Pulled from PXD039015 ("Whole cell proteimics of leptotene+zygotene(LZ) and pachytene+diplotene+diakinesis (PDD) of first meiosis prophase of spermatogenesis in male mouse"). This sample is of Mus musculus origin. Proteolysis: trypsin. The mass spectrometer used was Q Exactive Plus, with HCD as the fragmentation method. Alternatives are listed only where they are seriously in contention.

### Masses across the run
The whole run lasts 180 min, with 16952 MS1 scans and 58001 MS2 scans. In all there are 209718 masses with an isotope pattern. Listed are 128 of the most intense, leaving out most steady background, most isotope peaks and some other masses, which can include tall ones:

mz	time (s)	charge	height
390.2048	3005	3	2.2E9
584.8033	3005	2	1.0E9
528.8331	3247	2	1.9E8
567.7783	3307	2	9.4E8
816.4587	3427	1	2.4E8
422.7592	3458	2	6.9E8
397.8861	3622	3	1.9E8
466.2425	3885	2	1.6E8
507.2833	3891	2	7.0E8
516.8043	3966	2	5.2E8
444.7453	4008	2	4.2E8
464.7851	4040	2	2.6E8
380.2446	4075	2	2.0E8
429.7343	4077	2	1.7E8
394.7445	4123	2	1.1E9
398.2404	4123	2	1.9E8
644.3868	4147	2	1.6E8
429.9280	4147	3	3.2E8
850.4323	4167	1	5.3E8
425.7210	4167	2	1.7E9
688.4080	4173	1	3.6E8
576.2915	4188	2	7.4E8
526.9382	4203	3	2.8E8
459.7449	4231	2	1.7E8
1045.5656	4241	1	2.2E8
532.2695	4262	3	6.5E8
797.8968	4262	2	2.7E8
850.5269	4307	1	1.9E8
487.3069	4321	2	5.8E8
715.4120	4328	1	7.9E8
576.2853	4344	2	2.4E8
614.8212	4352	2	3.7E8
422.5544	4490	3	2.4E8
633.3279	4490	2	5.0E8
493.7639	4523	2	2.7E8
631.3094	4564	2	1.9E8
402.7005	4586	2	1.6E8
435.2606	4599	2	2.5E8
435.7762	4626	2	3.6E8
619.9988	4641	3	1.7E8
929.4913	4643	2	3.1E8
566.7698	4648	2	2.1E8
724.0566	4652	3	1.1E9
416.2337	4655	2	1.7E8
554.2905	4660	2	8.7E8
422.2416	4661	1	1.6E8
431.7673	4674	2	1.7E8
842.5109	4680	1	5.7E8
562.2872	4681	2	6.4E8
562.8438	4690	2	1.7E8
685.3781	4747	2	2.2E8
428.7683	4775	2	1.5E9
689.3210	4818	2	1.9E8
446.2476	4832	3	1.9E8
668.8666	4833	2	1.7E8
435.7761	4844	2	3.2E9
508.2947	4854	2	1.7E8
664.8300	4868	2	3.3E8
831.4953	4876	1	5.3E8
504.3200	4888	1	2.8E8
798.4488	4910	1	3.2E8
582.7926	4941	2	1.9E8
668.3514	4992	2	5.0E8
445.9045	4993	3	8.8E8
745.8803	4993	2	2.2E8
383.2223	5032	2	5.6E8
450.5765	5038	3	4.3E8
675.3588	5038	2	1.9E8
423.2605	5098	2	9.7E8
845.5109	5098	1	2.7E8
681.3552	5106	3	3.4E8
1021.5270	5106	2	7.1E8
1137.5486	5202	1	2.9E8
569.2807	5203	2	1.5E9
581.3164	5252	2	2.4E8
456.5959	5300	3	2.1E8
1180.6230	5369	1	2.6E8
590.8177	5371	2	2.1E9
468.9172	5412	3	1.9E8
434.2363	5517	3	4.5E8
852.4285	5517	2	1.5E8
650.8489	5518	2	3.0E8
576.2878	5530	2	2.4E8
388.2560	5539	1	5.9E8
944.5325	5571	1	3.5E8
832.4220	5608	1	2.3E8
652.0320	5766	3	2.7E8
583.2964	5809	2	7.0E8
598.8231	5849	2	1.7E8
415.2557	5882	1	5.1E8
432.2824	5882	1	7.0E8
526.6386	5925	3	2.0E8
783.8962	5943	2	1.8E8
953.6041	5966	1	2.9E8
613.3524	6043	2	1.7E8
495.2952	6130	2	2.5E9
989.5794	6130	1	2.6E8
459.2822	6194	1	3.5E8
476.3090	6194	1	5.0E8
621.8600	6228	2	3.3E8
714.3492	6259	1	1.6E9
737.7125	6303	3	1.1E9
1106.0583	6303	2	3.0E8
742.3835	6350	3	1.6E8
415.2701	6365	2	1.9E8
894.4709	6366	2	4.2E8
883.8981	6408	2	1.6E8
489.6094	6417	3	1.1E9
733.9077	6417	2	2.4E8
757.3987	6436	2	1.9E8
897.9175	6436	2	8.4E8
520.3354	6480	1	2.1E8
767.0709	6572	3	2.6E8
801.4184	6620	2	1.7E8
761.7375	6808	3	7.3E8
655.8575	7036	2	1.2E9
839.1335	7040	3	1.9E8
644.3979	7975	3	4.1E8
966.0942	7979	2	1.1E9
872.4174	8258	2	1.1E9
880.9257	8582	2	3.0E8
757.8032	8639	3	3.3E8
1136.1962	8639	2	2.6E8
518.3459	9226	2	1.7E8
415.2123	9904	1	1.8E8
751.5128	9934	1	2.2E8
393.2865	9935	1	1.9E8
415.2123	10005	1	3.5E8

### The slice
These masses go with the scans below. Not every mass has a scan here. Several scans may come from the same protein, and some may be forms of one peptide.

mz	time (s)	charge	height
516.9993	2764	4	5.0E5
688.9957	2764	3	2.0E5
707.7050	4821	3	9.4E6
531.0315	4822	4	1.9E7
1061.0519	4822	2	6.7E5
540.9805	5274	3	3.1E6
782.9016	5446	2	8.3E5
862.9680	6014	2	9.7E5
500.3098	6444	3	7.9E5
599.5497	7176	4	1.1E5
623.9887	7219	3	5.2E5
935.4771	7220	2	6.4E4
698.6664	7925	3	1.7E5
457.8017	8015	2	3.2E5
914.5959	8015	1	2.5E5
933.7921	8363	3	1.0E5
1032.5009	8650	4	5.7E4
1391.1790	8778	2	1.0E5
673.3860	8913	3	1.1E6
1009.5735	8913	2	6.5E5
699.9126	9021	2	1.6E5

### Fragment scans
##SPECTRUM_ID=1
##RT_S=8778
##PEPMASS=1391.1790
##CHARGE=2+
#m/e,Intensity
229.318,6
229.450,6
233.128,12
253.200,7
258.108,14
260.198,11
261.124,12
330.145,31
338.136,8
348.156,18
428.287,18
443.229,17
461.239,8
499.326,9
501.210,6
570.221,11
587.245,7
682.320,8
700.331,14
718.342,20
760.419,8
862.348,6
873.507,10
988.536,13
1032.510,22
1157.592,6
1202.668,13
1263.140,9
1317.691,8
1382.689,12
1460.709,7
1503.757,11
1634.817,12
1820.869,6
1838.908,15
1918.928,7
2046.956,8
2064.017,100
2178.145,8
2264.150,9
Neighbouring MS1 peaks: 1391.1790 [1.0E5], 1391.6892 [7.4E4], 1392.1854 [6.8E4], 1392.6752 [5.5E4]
Peak identities:
  260.20 y2 +LK
  760.42 y7
  873.51 y8 +L
  988.54 y9 +D
  1202.67 y11 +TL
  1317.69 y12 +D
  1503.76 y13 +W
  1634.82 y14 +M
  1838.91 y16 +GF
  2064.02 y18 +PQ
  1032.51 y18 2+
  2264.15 y20 +SL
  258.11 b2 +QE
  718.34 b6
  338.14 b3-NH3
  587.25 b5-H2O
  700.33 b6-H2O
  233.13 PY-CO internal
  261.12 PY internal
  330.15 PYS-H2O internal
  348.16 PYS internal
  461.24 PYSL internal
First choice: QEPYSLPQGFMWDTLDLSNAEVLK
Confidence in the match: 0.99
Source protein: Glycylpeptide N-tetradecanoyltransferase 2 (Nmt2, O70311)

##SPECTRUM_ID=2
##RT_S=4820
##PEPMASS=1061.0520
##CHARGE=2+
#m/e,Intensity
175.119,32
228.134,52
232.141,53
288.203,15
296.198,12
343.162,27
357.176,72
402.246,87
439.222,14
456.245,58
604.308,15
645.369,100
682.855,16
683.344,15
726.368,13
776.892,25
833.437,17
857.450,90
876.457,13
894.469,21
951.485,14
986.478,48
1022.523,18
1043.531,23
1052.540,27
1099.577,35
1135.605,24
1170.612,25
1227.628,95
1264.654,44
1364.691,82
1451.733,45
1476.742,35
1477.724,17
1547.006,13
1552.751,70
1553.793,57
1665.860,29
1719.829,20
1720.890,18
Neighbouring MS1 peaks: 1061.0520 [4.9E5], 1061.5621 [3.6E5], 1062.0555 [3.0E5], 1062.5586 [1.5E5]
Peak identities:
  175.12 y1 +R
  288.20 y2 +I
  402.25 y3 +N
  645.37 y5 +KD
  857.45 y7 +PD
  986.48 y8 +E
  1099.58 y9 +I
  1170.61 y10 +A
  1227.63 y11 +G
  1364.69 y12 +H
  682.86 y12 2+
  1451.73 y13 +S
  726.37 y13 2+
  1552.75 y14 +T
  776.89 y14 2+
  1665.86 y15 +I
  833.44 y15 2+
  228.13 b2 +LN
  357.18 b3 +E
  456.25 b4 +V
  894.47 b8
  951.49 b9 +G
  1022.52 b10 +A
  1135.61 b11 +I
  1264.65 b12 +E
  1476.74 b14 +PD
  439.22 b4-NH3
  876.46 b8-H2O
  1052.54 parent-NH3 2+
  343.16 NEV internal
First choice: LNEVITSHGAIEPDKDNIR
Confidence in the match: 0.99
Source protein: Glycylpeptide N-tetradecanoyltransferase 2 (Nmt2, O70311)

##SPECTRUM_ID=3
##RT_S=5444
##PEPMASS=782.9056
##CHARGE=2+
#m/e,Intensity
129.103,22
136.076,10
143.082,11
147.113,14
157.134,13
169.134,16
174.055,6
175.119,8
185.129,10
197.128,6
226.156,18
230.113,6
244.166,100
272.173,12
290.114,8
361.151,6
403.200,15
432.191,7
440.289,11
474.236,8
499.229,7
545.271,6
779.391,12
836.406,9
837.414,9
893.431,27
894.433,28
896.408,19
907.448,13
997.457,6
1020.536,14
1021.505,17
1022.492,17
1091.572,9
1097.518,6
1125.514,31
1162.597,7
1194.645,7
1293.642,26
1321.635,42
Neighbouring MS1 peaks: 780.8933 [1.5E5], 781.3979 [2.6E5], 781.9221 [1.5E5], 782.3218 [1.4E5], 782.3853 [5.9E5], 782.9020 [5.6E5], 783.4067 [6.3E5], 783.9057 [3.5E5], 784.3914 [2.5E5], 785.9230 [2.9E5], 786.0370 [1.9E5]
Peak identities:
  147.11 y1 +K
  244.17 y2 +P
  440.29 y4 +PV
  896.41 b6
  997.46 b7 +T
  499.23 b7 2+
  1125.51 b8 +Q
  1321.64 b10 +PV
  129.10 y1-H2O
  226.16 y2-H2O
  1097.52 a8
  1293.64 a10
  136.08 immonium Y
First choice: RYQFWDTQPVPK
Confidence in the match: 0.90
Source protein: Glycylpeptide N-tetradecanoyltransferase 2 (Nmt2, O70311)

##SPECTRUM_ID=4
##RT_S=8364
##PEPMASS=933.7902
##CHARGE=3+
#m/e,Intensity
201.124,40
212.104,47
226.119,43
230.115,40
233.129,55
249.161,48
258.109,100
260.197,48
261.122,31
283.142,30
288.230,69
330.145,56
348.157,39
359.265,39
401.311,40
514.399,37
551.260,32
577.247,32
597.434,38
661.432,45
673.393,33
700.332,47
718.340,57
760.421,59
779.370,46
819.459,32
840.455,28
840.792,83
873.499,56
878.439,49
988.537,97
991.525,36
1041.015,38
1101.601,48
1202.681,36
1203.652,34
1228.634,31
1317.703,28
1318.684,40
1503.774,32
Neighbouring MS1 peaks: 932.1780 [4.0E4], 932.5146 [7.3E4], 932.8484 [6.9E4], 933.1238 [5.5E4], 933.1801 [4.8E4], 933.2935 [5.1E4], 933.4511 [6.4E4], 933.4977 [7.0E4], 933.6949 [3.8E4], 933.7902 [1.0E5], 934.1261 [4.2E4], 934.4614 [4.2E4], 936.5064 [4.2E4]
Peak identities:
  260.20 y2 +LK
  359.27 y3 +V
  673.39 y6 +NAE
  760.42 y7 +S
  873.50 y8 +L
  988.54 y9 +D
  1101.60 y10 +L
  1202.68 y11 +T
  1317.70 y12 +D
  1503.77 y13 +W
  258.11 b2 +QE
  718.34 b6
  700.33 b6-H2O
  230.12 a2
  283.14 PQG internal
  330.15 PYS-H2O internal
  348.16 PYS internal
  577.25 PQGFM[Oxidation] internal
First choice: QEPYSLPQGFM[Oxidation]WDTLDLSNAEVLK at M+2
Confidence in the match: 0.95
Source protein: Glycylpeptide N-tetradecanoyltransferase 2 (Nmt2, O70311)

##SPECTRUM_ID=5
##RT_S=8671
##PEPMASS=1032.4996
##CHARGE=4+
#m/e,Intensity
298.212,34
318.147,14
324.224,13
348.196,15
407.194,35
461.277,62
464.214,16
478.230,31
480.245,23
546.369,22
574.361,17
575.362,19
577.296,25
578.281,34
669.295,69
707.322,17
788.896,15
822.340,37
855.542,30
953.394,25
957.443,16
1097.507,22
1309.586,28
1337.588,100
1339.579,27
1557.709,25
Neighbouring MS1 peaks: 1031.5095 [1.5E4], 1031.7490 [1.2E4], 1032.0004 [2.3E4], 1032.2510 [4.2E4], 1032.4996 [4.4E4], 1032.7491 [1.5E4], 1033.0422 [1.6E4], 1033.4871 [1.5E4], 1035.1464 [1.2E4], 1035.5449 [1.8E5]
Peak identities:
  578.28 y6
  707.32 y7 +E
  822.34 y8 +D
  953.39 y9 +M
  1337.59 y13
  669.30 y13 2+
  957.44 y19 2+
  298.21 b3 +ALL
  461.28 b4 +Y
  574.36 b5 +L
  855.54 b8 +PIA
  546.37 a5
  318.15 PYG internal
  407.19 PPPD internal
  478.23 PPPDA internal
  480.25 PPDAV internal
  577.30 PPPDAV internal
  575.36 b5 13C
First choice: ALLYLPIAPEVEDPEENPYGPPPDAVPSSLMDEGASSEK at M+3
Confidence in the match: 0.75
Alternatives: ALLYLPIAPEVEDPEEN[Deamidated]PYGPPPDAVPSSLMDEGASSEK at M+2 - 0.15
Deamidation and a 13C precursor both add about 1 Da.
Source protein: Retinoblastoma-binding protein 5 (Rbbp5, Q8BX09)

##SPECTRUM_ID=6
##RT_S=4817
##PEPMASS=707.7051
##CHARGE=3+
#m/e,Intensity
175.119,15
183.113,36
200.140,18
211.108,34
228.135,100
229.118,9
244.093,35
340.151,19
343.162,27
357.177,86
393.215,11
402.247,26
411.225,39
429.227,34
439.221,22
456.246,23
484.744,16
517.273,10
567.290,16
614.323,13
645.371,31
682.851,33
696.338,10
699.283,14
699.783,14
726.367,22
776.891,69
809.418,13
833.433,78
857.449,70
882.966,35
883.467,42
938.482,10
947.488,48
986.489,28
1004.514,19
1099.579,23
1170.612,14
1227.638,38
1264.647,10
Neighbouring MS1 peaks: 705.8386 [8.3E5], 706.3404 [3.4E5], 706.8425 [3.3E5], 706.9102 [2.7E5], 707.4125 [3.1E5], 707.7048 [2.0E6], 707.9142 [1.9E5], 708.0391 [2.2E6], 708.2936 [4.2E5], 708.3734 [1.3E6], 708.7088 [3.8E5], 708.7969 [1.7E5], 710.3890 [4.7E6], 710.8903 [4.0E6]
Same neutral mass as scan 2, in a different charge state and at about the same time. Shared peaks include scan 2's y8, y9, y10, y11, y12 2+, y13 2+, y14 2+ and y15 2+.
Peak identities:
  175.12 y1 +R
  402.25 y3 +NI
  517.27 y4 +D
  645.37 y5 +K
  857.45 y7 +PD
  429.23 y7 2+
  986.49 y8 +E
  1099.58 y9 +I
  1170.61 y10 +A
  1227.64 y11 +G
  614.32 y11 2+
  682.85 y12 2+ +H
  726.37 y13 2+ +S
  776.89 y14 2+ +T
  833.43 y15 2+ +I
  882.97 y16 2+ +V
  947.49 y17 2+ +E
  1004.51 y18 2+ +N
  228.14 b2 +LN
  357.18 b3 +E
  456.25 b4 +V
  1264.65 b12
  484.74 y8-H2O 2+
  938.48 y17-H2O 2+
  211.11 b2-NH3
  340.15 b3-NH3
  439.22 b4-NH3
  200.14 a2
  229.12 EV internal
  244.09 NE internal
  343.16 NEV internal
  411.23 AIEP internal
  883.47 y16 2+ 13C
First choice: LNEVITSHGAIEPDKDNIR
Confidence in the match: 0.99
Source protein: Glycylpeptide N-tetradecanoyltransferase 2 (Nmt2, O70311)

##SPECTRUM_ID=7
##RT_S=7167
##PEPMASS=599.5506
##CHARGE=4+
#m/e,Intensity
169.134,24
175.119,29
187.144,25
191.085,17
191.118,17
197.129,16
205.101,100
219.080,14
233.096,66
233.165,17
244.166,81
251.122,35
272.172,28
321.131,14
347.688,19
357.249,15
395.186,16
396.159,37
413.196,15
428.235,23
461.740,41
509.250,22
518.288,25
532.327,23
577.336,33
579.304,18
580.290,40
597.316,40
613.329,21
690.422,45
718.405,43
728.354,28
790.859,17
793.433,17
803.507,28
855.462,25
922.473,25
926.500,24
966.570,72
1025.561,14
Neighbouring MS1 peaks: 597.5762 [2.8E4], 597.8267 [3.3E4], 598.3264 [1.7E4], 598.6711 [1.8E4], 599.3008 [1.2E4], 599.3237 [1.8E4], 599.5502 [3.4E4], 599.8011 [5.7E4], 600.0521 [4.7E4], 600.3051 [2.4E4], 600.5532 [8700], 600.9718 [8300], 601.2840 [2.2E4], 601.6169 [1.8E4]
Peak identities:
  175.12 y1 +R
  272.17 y2 +P
  532.33 y4 +FL
  718.41 y5 +W
  855.46 y6 +H
  428.24 y6 2+
  926.50 y7 +A
  1025.56 y8 +V
  613.33 y10 2+ +AE
  728.35 y12 2+ +DD
  413.20 b3 +QFH
  597.32 b5 +LA
  347.69 b6 2+ +P
  793.43 b7 +V
  395.19 b3-H2O
  509.25 b4-NH3
  579.30 b5-H2O
  580.29 b5-NH3
  922.47 b8-H2O
  461.74 b8-H2O 2+
  169.13 PV-CO internal
  197.13 PV internal
First choice: QFHLAPVM[Oxidation]DDAEVAHWFLPR
Confidence in the match: 0.99
Source protein: Glycylpeptide N-tetradecanoyltransferase 2 (Nmt2, O70311)

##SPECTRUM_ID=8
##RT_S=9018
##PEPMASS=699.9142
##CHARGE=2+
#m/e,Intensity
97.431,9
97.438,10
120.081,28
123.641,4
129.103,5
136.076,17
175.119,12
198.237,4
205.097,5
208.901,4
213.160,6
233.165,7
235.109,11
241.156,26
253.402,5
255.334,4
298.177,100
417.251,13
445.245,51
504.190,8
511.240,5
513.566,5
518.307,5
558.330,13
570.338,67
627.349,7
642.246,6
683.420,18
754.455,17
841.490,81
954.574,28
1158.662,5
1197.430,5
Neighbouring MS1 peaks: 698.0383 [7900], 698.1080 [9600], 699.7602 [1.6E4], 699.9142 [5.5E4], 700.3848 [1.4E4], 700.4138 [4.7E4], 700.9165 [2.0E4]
Peak identities:
  175.12 y1 +R
  570.34 y5
  683.42 y6 +I
  754.46 y7 +A
  841.49 y8 +S
  954.57 y9 +I
  1158.66 y11 +GF
  241.16 b2 +[Formyl]-LV
  298.18 b3 +G
  445.25 b4 +F
  558.33 b5 +I
  627.35 b6-H2O
  213.16 a2
  417.25 a4
  205.10 GF internal
  120.08 immonium F
First choice: [Formyl]-LVGFISAIPANIR
Confidence in the match: 0.90
Source protein: Glycylpeptide N-tetradecanoyltransferase 2 (Nmt2, O70311)

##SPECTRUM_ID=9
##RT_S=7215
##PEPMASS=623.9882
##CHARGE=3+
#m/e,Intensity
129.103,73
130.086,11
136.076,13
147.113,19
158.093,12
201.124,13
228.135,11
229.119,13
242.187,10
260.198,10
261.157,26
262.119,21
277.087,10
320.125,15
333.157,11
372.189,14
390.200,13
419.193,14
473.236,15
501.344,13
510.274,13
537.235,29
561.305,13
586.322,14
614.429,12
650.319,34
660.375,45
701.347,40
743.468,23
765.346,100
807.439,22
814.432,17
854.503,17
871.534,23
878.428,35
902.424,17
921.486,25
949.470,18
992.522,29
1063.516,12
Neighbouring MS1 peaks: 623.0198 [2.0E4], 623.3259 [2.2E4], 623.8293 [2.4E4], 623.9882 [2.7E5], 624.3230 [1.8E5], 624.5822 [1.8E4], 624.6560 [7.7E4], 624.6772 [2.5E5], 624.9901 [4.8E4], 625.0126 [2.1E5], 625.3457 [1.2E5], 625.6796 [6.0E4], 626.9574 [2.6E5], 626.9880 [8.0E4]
Peak identities:
  147.11 y1 +K
  261.16 y2 +N
  390.20 y3 +E
  537.24 y4 +M[Oxidation]
  650.32 y5 +L
  765.35 y6 +D
  878.43 y7 +L
  949.47 y8 +A
  1063.52 y9 +N
  242.19 b2 +LK
  561.31 b5 +GFD
  660.38 b6 +V
  807.44 b7 +F
  921.49 b8 +N
  992.52 b9 +A
  129.10 y1-H2O
  130.09 y1-NH3
  372.19 y3-H2O
  473.24 y4-CH4SO
  586.32 y5-CH4SO
  701.35 y6-CH4SO
  814.43 y7-CH4SO
  201.12 LD-CO internal
  229.12 LD internal
  262.12 FN internal
  277.09 M[Oxidation]E internal
  320.13 GFD internal
  333.16 FNA internal
  419.19 GFDV internal
First choice: LKGFDVFNALDLM[Oxidation]ENK
Confidence in the match: 0.99
Source protein: Glycylpeptide N-tetradecanoyltransferase 2 (Nmt2, O70311)
Another precursor seems to contribute: ASKDQVDSAVQELLQLK, 3+, precursor 624.68. Ions: y2 260.20, y4 501.34, y5 614.43, y6 743.47, b9 902.42

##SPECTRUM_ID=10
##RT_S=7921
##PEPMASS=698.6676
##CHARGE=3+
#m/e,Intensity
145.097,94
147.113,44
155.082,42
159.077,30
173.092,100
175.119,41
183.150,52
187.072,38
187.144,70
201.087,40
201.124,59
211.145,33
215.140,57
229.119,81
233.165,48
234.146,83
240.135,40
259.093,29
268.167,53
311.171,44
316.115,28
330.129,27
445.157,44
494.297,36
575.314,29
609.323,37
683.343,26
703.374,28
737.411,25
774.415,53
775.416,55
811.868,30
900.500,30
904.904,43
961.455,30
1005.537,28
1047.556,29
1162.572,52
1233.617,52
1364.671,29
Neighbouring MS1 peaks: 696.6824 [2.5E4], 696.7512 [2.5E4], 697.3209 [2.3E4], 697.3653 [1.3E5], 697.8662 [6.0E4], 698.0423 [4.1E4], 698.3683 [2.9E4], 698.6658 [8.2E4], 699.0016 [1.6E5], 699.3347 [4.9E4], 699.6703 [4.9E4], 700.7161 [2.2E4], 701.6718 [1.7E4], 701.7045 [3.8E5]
Peak identities:
  147.11 y1 +K
  234.15 y2 +S
  494.30 y4 +FL
  609.32 y5 +D
  737.41 y6 +K
  900.50 y7 +Y
  1047.56 y8 +F
  1162.57 y9 +D
  1233.62 y10 +A
  1364.67 y11 +M
  811.87 y13 2+ +EE
  904.90 y15 2+ +DA
  961.46 y16 2+ +L
  173.09 b2 +AT
  155.08 b2-H2O
  268.17 b3-H2O
  145.10 a2
  159.08 DA-CO internal
  187.07 DA internal
  187.14 TL-CO internal
  201.09 AE internal
  201.12 LS internal
  215.14 TL internal
  229.12 LD internal
  259.09 EE internal
  316.12 DAE internal
  330.13 AEE internal
  445.16 DAEE internal
First choice: ATLDAEEMADFYKDFLSK
Confidence in the match: 0.99
Source protein: Cytochrome c oxidase assembly factor 8 (Coa8, Q9CQW7)

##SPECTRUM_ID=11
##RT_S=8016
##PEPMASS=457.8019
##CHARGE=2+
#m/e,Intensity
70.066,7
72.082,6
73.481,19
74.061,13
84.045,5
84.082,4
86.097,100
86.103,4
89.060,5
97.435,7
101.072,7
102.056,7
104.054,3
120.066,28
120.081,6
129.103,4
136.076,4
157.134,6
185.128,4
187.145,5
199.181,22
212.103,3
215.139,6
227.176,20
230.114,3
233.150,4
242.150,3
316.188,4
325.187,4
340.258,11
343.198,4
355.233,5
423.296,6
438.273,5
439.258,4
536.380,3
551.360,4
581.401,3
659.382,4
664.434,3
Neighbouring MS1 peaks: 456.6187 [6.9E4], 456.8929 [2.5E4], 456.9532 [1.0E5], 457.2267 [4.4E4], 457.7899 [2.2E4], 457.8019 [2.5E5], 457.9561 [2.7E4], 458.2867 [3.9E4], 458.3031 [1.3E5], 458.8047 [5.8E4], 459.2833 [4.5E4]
Peak identities:
  120.07 y1 +T
  233.15 y2 +L
  227.18 b2 +IL
  340.26 b3 +L
  581.40 b5 +LQ
  102.06 y1-H2O
  215.14 y2-H2O
  316.19 y3-H2O
  664.43 b6-H2O
  199.18 a2
  212.10 QT-H2O internal
  230.11 QT internal
  242.15 LQ internal
  325.19 LQT-H2O internal
  343.20 LQT internal
  355.23 LLQ internal
  74.06 immonium T
  84.05 immonium Q-NH3
  86.10 immonium L/I
  101.07 immonium Q
First choice: ILLLQTLT
Confidence in the match: 0.98
Source protein: Integrator complex subunit 10 (Ints10, Q8K2A7)

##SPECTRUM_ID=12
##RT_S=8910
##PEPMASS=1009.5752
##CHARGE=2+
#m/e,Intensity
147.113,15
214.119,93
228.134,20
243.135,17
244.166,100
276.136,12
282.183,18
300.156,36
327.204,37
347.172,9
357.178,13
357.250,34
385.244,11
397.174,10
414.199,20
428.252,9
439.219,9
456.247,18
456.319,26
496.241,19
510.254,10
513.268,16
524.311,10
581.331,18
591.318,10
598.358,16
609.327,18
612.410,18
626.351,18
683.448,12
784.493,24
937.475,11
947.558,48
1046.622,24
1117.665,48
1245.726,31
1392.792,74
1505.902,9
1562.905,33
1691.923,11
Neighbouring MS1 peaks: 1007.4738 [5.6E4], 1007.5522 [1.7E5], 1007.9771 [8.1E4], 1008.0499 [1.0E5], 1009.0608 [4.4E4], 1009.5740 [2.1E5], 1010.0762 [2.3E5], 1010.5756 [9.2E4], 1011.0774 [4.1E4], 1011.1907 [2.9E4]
Peak identities:
  147.11 y1 +K
  244.17 y2 +P
  357.25 y3 +L
  456.32 y4 +V
  612.41 y6 +GV
  683.45 y7 +A
  784.49 y8 +T
  947.56 y9 +Y
  1046.62 y10 +V
  1117.67 y11 +A
  1245.73 y12 +Q
  1392.79 y13 +F
  1562.91 y15 +GI
  214.12 b2 +VN
  327.20 b3 +L
  456.25 b4 +E
  513.27 b5 +G
  626.35 b6 +I
  439.22 b4-NH3
  496.24 b5-NH3
  609.33 b6-NH3
  428.25 a4
  598.36 a6
  228.13 NL internal
  243.14 LE internal
  276.14 FQ internal
  300.16 LEG internal
  347.17 FQA internal
  357.18 NLE internal
  414.20 NLEG internal
First choice: VNLEGIFQAVYTAGVVLPK
Confidence in the match: 0.99
Source protein: Glycylpeptide N-tetradecanoyltransferase 2 (Nmt2, O70311)

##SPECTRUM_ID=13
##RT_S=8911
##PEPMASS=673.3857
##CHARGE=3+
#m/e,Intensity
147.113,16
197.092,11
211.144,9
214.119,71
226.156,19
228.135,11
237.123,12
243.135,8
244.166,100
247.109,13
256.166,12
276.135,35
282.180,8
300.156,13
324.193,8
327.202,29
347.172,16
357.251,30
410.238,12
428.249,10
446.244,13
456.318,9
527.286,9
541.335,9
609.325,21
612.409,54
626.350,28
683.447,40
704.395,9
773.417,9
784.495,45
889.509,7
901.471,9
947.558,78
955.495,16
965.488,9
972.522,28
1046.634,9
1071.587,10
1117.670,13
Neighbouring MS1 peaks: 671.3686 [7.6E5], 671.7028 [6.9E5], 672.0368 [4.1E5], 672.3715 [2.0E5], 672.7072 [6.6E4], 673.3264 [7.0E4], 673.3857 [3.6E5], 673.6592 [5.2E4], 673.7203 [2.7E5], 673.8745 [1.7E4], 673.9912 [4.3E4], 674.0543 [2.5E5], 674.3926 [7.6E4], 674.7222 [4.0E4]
The same neutral mass as scan 12, in a different charge state and at about the same time. Recurring here: that scan's y3, y4, y6, y7, y8, y9, y10 and y11.
Peak identities:
  147.11 y1 +K
  244.17 y2 +P
  357.25 y3 +L
  456.32 y4 +V
  612.41 y6 +GV
  683.45 y7 +A
  784.50 y8 +T
  947.56 y9 +Y
  1046.63 y10 +V
  1117.67 y11 +A
  214.12 b2 +VN
  327.20 b3 +L
  626.35 b6 +EGI
  773.42 b7 +F
  901.47 b8 +Q
  972.52 b9 +A
  1071.59 b10 +V
  226.16 y2-H2O
  197.09 b2-NH3
  609.33 b6-NH3
  955.50 b9-NH3
  211.14 LP internal
  228.14 NL internal
  243.14 LE internal
  256.17 GVV internal
  276.14 FQ internal
  300.16 LEG internal
  347.17 FQA internal
  446.24 GIFQ internal
First choice: VNLEGIFQAVYTAGVVLPK
Confidence in the match: 0.99
Source protein: Glycylpeptide N-tetradecanoyltransferase 2 (Nmt2, O70311)

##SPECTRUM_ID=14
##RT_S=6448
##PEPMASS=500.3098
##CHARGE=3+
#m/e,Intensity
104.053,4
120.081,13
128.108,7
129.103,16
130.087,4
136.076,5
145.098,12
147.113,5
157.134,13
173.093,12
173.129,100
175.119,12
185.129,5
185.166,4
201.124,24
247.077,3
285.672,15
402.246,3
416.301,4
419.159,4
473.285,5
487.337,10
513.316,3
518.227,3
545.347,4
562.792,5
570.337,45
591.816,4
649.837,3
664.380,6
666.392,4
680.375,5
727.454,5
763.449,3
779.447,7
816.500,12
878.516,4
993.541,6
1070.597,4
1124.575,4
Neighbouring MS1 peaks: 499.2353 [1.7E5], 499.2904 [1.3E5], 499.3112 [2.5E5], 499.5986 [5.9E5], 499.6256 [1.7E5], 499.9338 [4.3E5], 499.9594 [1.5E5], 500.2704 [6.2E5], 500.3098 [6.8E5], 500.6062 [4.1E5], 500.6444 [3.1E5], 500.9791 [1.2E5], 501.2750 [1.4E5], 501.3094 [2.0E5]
Against scan 8, this peptide measures about 100.09 Da heavier. Recurring here: scan 8's y1 and y5. Moved by the same mass: scan 8's b4 to 545.35 (b5 here).
Peak identities:
  175.12 y1 +R
  402.25 y3 +NI
  473.29 y4 +A
  570.34 y5 +P
  285.67 y5 2+
  545.35 b5
  816.50 b8 +ISA
  666.39 y6-NH3
  727.45 b7-H2O
  120.08 immonium F
First choice: KLVGFISAIPANIR
Confidence in the match: 0.90
Source protein: Glycylpeptide N-tetradecanoyltransferase 2 (Nmt2, O70311)

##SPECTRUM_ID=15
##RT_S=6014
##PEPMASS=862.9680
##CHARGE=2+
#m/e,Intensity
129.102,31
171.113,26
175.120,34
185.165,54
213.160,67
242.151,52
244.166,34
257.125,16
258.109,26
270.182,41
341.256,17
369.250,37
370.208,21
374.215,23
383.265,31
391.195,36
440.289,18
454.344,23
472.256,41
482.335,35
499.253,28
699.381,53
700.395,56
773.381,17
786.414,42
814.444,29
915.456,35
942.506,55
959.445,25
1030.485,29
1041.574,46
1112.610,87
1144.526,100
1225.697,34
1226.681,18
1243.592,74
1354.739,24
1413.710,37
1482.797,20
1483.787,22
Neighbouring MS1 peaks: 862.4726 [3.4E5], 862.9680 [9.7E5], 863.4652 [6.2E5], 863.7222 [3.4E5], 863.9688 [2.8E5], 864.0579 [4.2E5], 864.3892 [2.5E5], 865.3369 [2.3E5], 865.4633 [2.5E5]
Peak identities:
  175.12 y1 +R
  374.22 y3 +QA
  699.38 y6 +PEV
  786.41 y7 +S
  915.46 y8 +E
  1030.49 y9 +D
  1144.53 y10 +N
  1243.59 y11 +V
  1413.71 y13 +GL
  213.16 b2 +VL
  369.25 b4 +VG
  482.34 b5 +L
  185.17 a2
  341.26 a4
  454.34 a5
  171.11 GL internal
  270.18 LVG internal
  383.27 LVGL internal
First choice: VLVGLVNDESPEVQAR
Confidence in the match: 0.99
Source protein: TELO2-interacting protein 1 homolog (Tti1, Q91V83)

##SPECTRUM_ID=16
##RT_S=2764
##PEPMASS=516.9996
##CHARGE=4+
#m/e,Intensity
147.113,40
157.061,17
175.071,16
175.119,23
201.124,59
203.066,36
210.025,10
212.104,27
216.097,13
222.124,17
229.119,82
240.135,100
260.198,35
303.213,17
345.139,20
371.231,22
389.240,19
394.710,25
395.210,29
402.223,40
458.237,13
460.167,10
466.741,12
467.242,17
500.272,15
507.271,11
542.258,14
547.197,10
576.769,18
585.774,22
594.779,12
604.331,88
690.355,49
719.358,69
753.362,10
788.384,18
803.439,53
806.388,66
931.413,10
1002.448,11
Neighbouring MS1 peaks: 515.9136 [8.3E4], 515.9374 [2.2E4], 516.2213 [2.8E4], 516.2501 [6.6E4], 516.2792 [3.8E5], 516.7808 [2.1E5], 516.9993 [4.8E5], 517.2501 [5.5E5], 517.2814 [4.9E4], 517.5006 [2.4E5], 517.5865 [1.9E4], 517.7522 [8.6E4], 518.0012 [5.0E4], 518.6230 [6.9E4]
Peak identities:
  147.11 y1 +K
  260.20 y2 +I
  389.24 y3 +E
  604.33 y5 +SQ
  719.36 y6 +D
  806.39 y7 +S
  594.78 b12 2+
  371.23 y3-H2O
  500.27 y4-NH3
  788.38 y7-H2O
  240.14 b2-H2O
  542.26 b11-H2O 2+
  585.77 b12-H2O 2+
  175.07 SD-CO internal
  203.07 SD internal
  212.10 PN internal
  216.10 SQ internal
  345.14 SQE internal
  460.17 DSQE internal
First choice: EKPNSGGTKSDSASDSQEIK
Confidence in the match: 0.90
Source protein: Glycylpeptide N-tetradecanoyltransferase 2 (Nmt2, O70311)

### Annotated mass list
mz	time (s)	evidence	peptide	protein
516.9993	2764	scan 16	EKPNSGGTKSDSASDSQEIK	Nmt2
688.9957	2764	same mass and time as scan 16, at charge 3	EKPNSGGTKSDSASDSQEIK	Nmt2
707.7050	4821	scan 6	LNEVITSHGAIEPDKDNIR	Nmt2
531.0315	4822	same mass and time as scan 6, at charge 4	LNEVITSHGAIEPDKDNIR	Nmt2
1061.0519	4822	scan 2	LNEVITSHGAIEPDKDNIR	Nmt2
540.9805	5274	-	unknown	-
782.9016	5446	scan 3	RYQFWDTQPVPK	Nmt2
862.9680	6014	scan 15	VLVGLVNDESPEVQAR	Tti1
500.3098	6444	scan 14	KLVGFISAIPANIR	Nmt2
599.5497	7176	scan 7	QFHLAPVM[Oxidation]DDAEVAHWFLPR	Nmt2
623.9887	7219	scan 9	LKGFDVFNALDLM[Oxidation]ENK	Nmt2
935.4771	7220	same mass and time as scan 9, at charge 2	LKGFDVFNALDLM[Oxidation]ENK	Nmt2
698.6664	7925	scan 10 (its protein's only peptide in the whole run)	ATLDAEEMADFYKDFLSK	Coa8 (rests on one peptide)
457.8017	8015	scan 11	ILLLQTLT	Ints10
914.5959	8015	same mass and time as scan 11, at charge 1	ILLLQTLT	Ints10
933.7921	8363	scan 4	QEPYSLPQGFM[Oxidation]WDTLDLSNAEVLK at M+2	Nmt2
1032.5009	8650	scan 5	ALLYLPIAPEVEDPEENPYGPPPDAVPSSLMDEGASSEK at M+3 (uncertain)	Rbbp5
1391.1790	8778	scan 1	QEPYSLPQGFMWDTLDLSNAEVLK	Nmt2
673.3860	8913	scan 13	VNLEGIFQAVYTAGVVLPK	Nmt2
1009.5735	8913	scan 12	VNLEGIFQAVYTAGVVLPK	Nmt2
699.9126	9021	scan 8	[Formyl]-LVGFISAIPANIR	Nmt2

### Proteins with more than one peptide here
- Scans 1, 2, 3, 4, 6, 7, 8, 9, 12, 13, 14 and 16: 9 peptides of Glycylpeptide N-tetradecanoyltransferase 2 (Nmt2, O70311). These scans cover residues 57-76, 149-203, 254-267, 304-322, 392-411 and 477-492 of its 529 residues.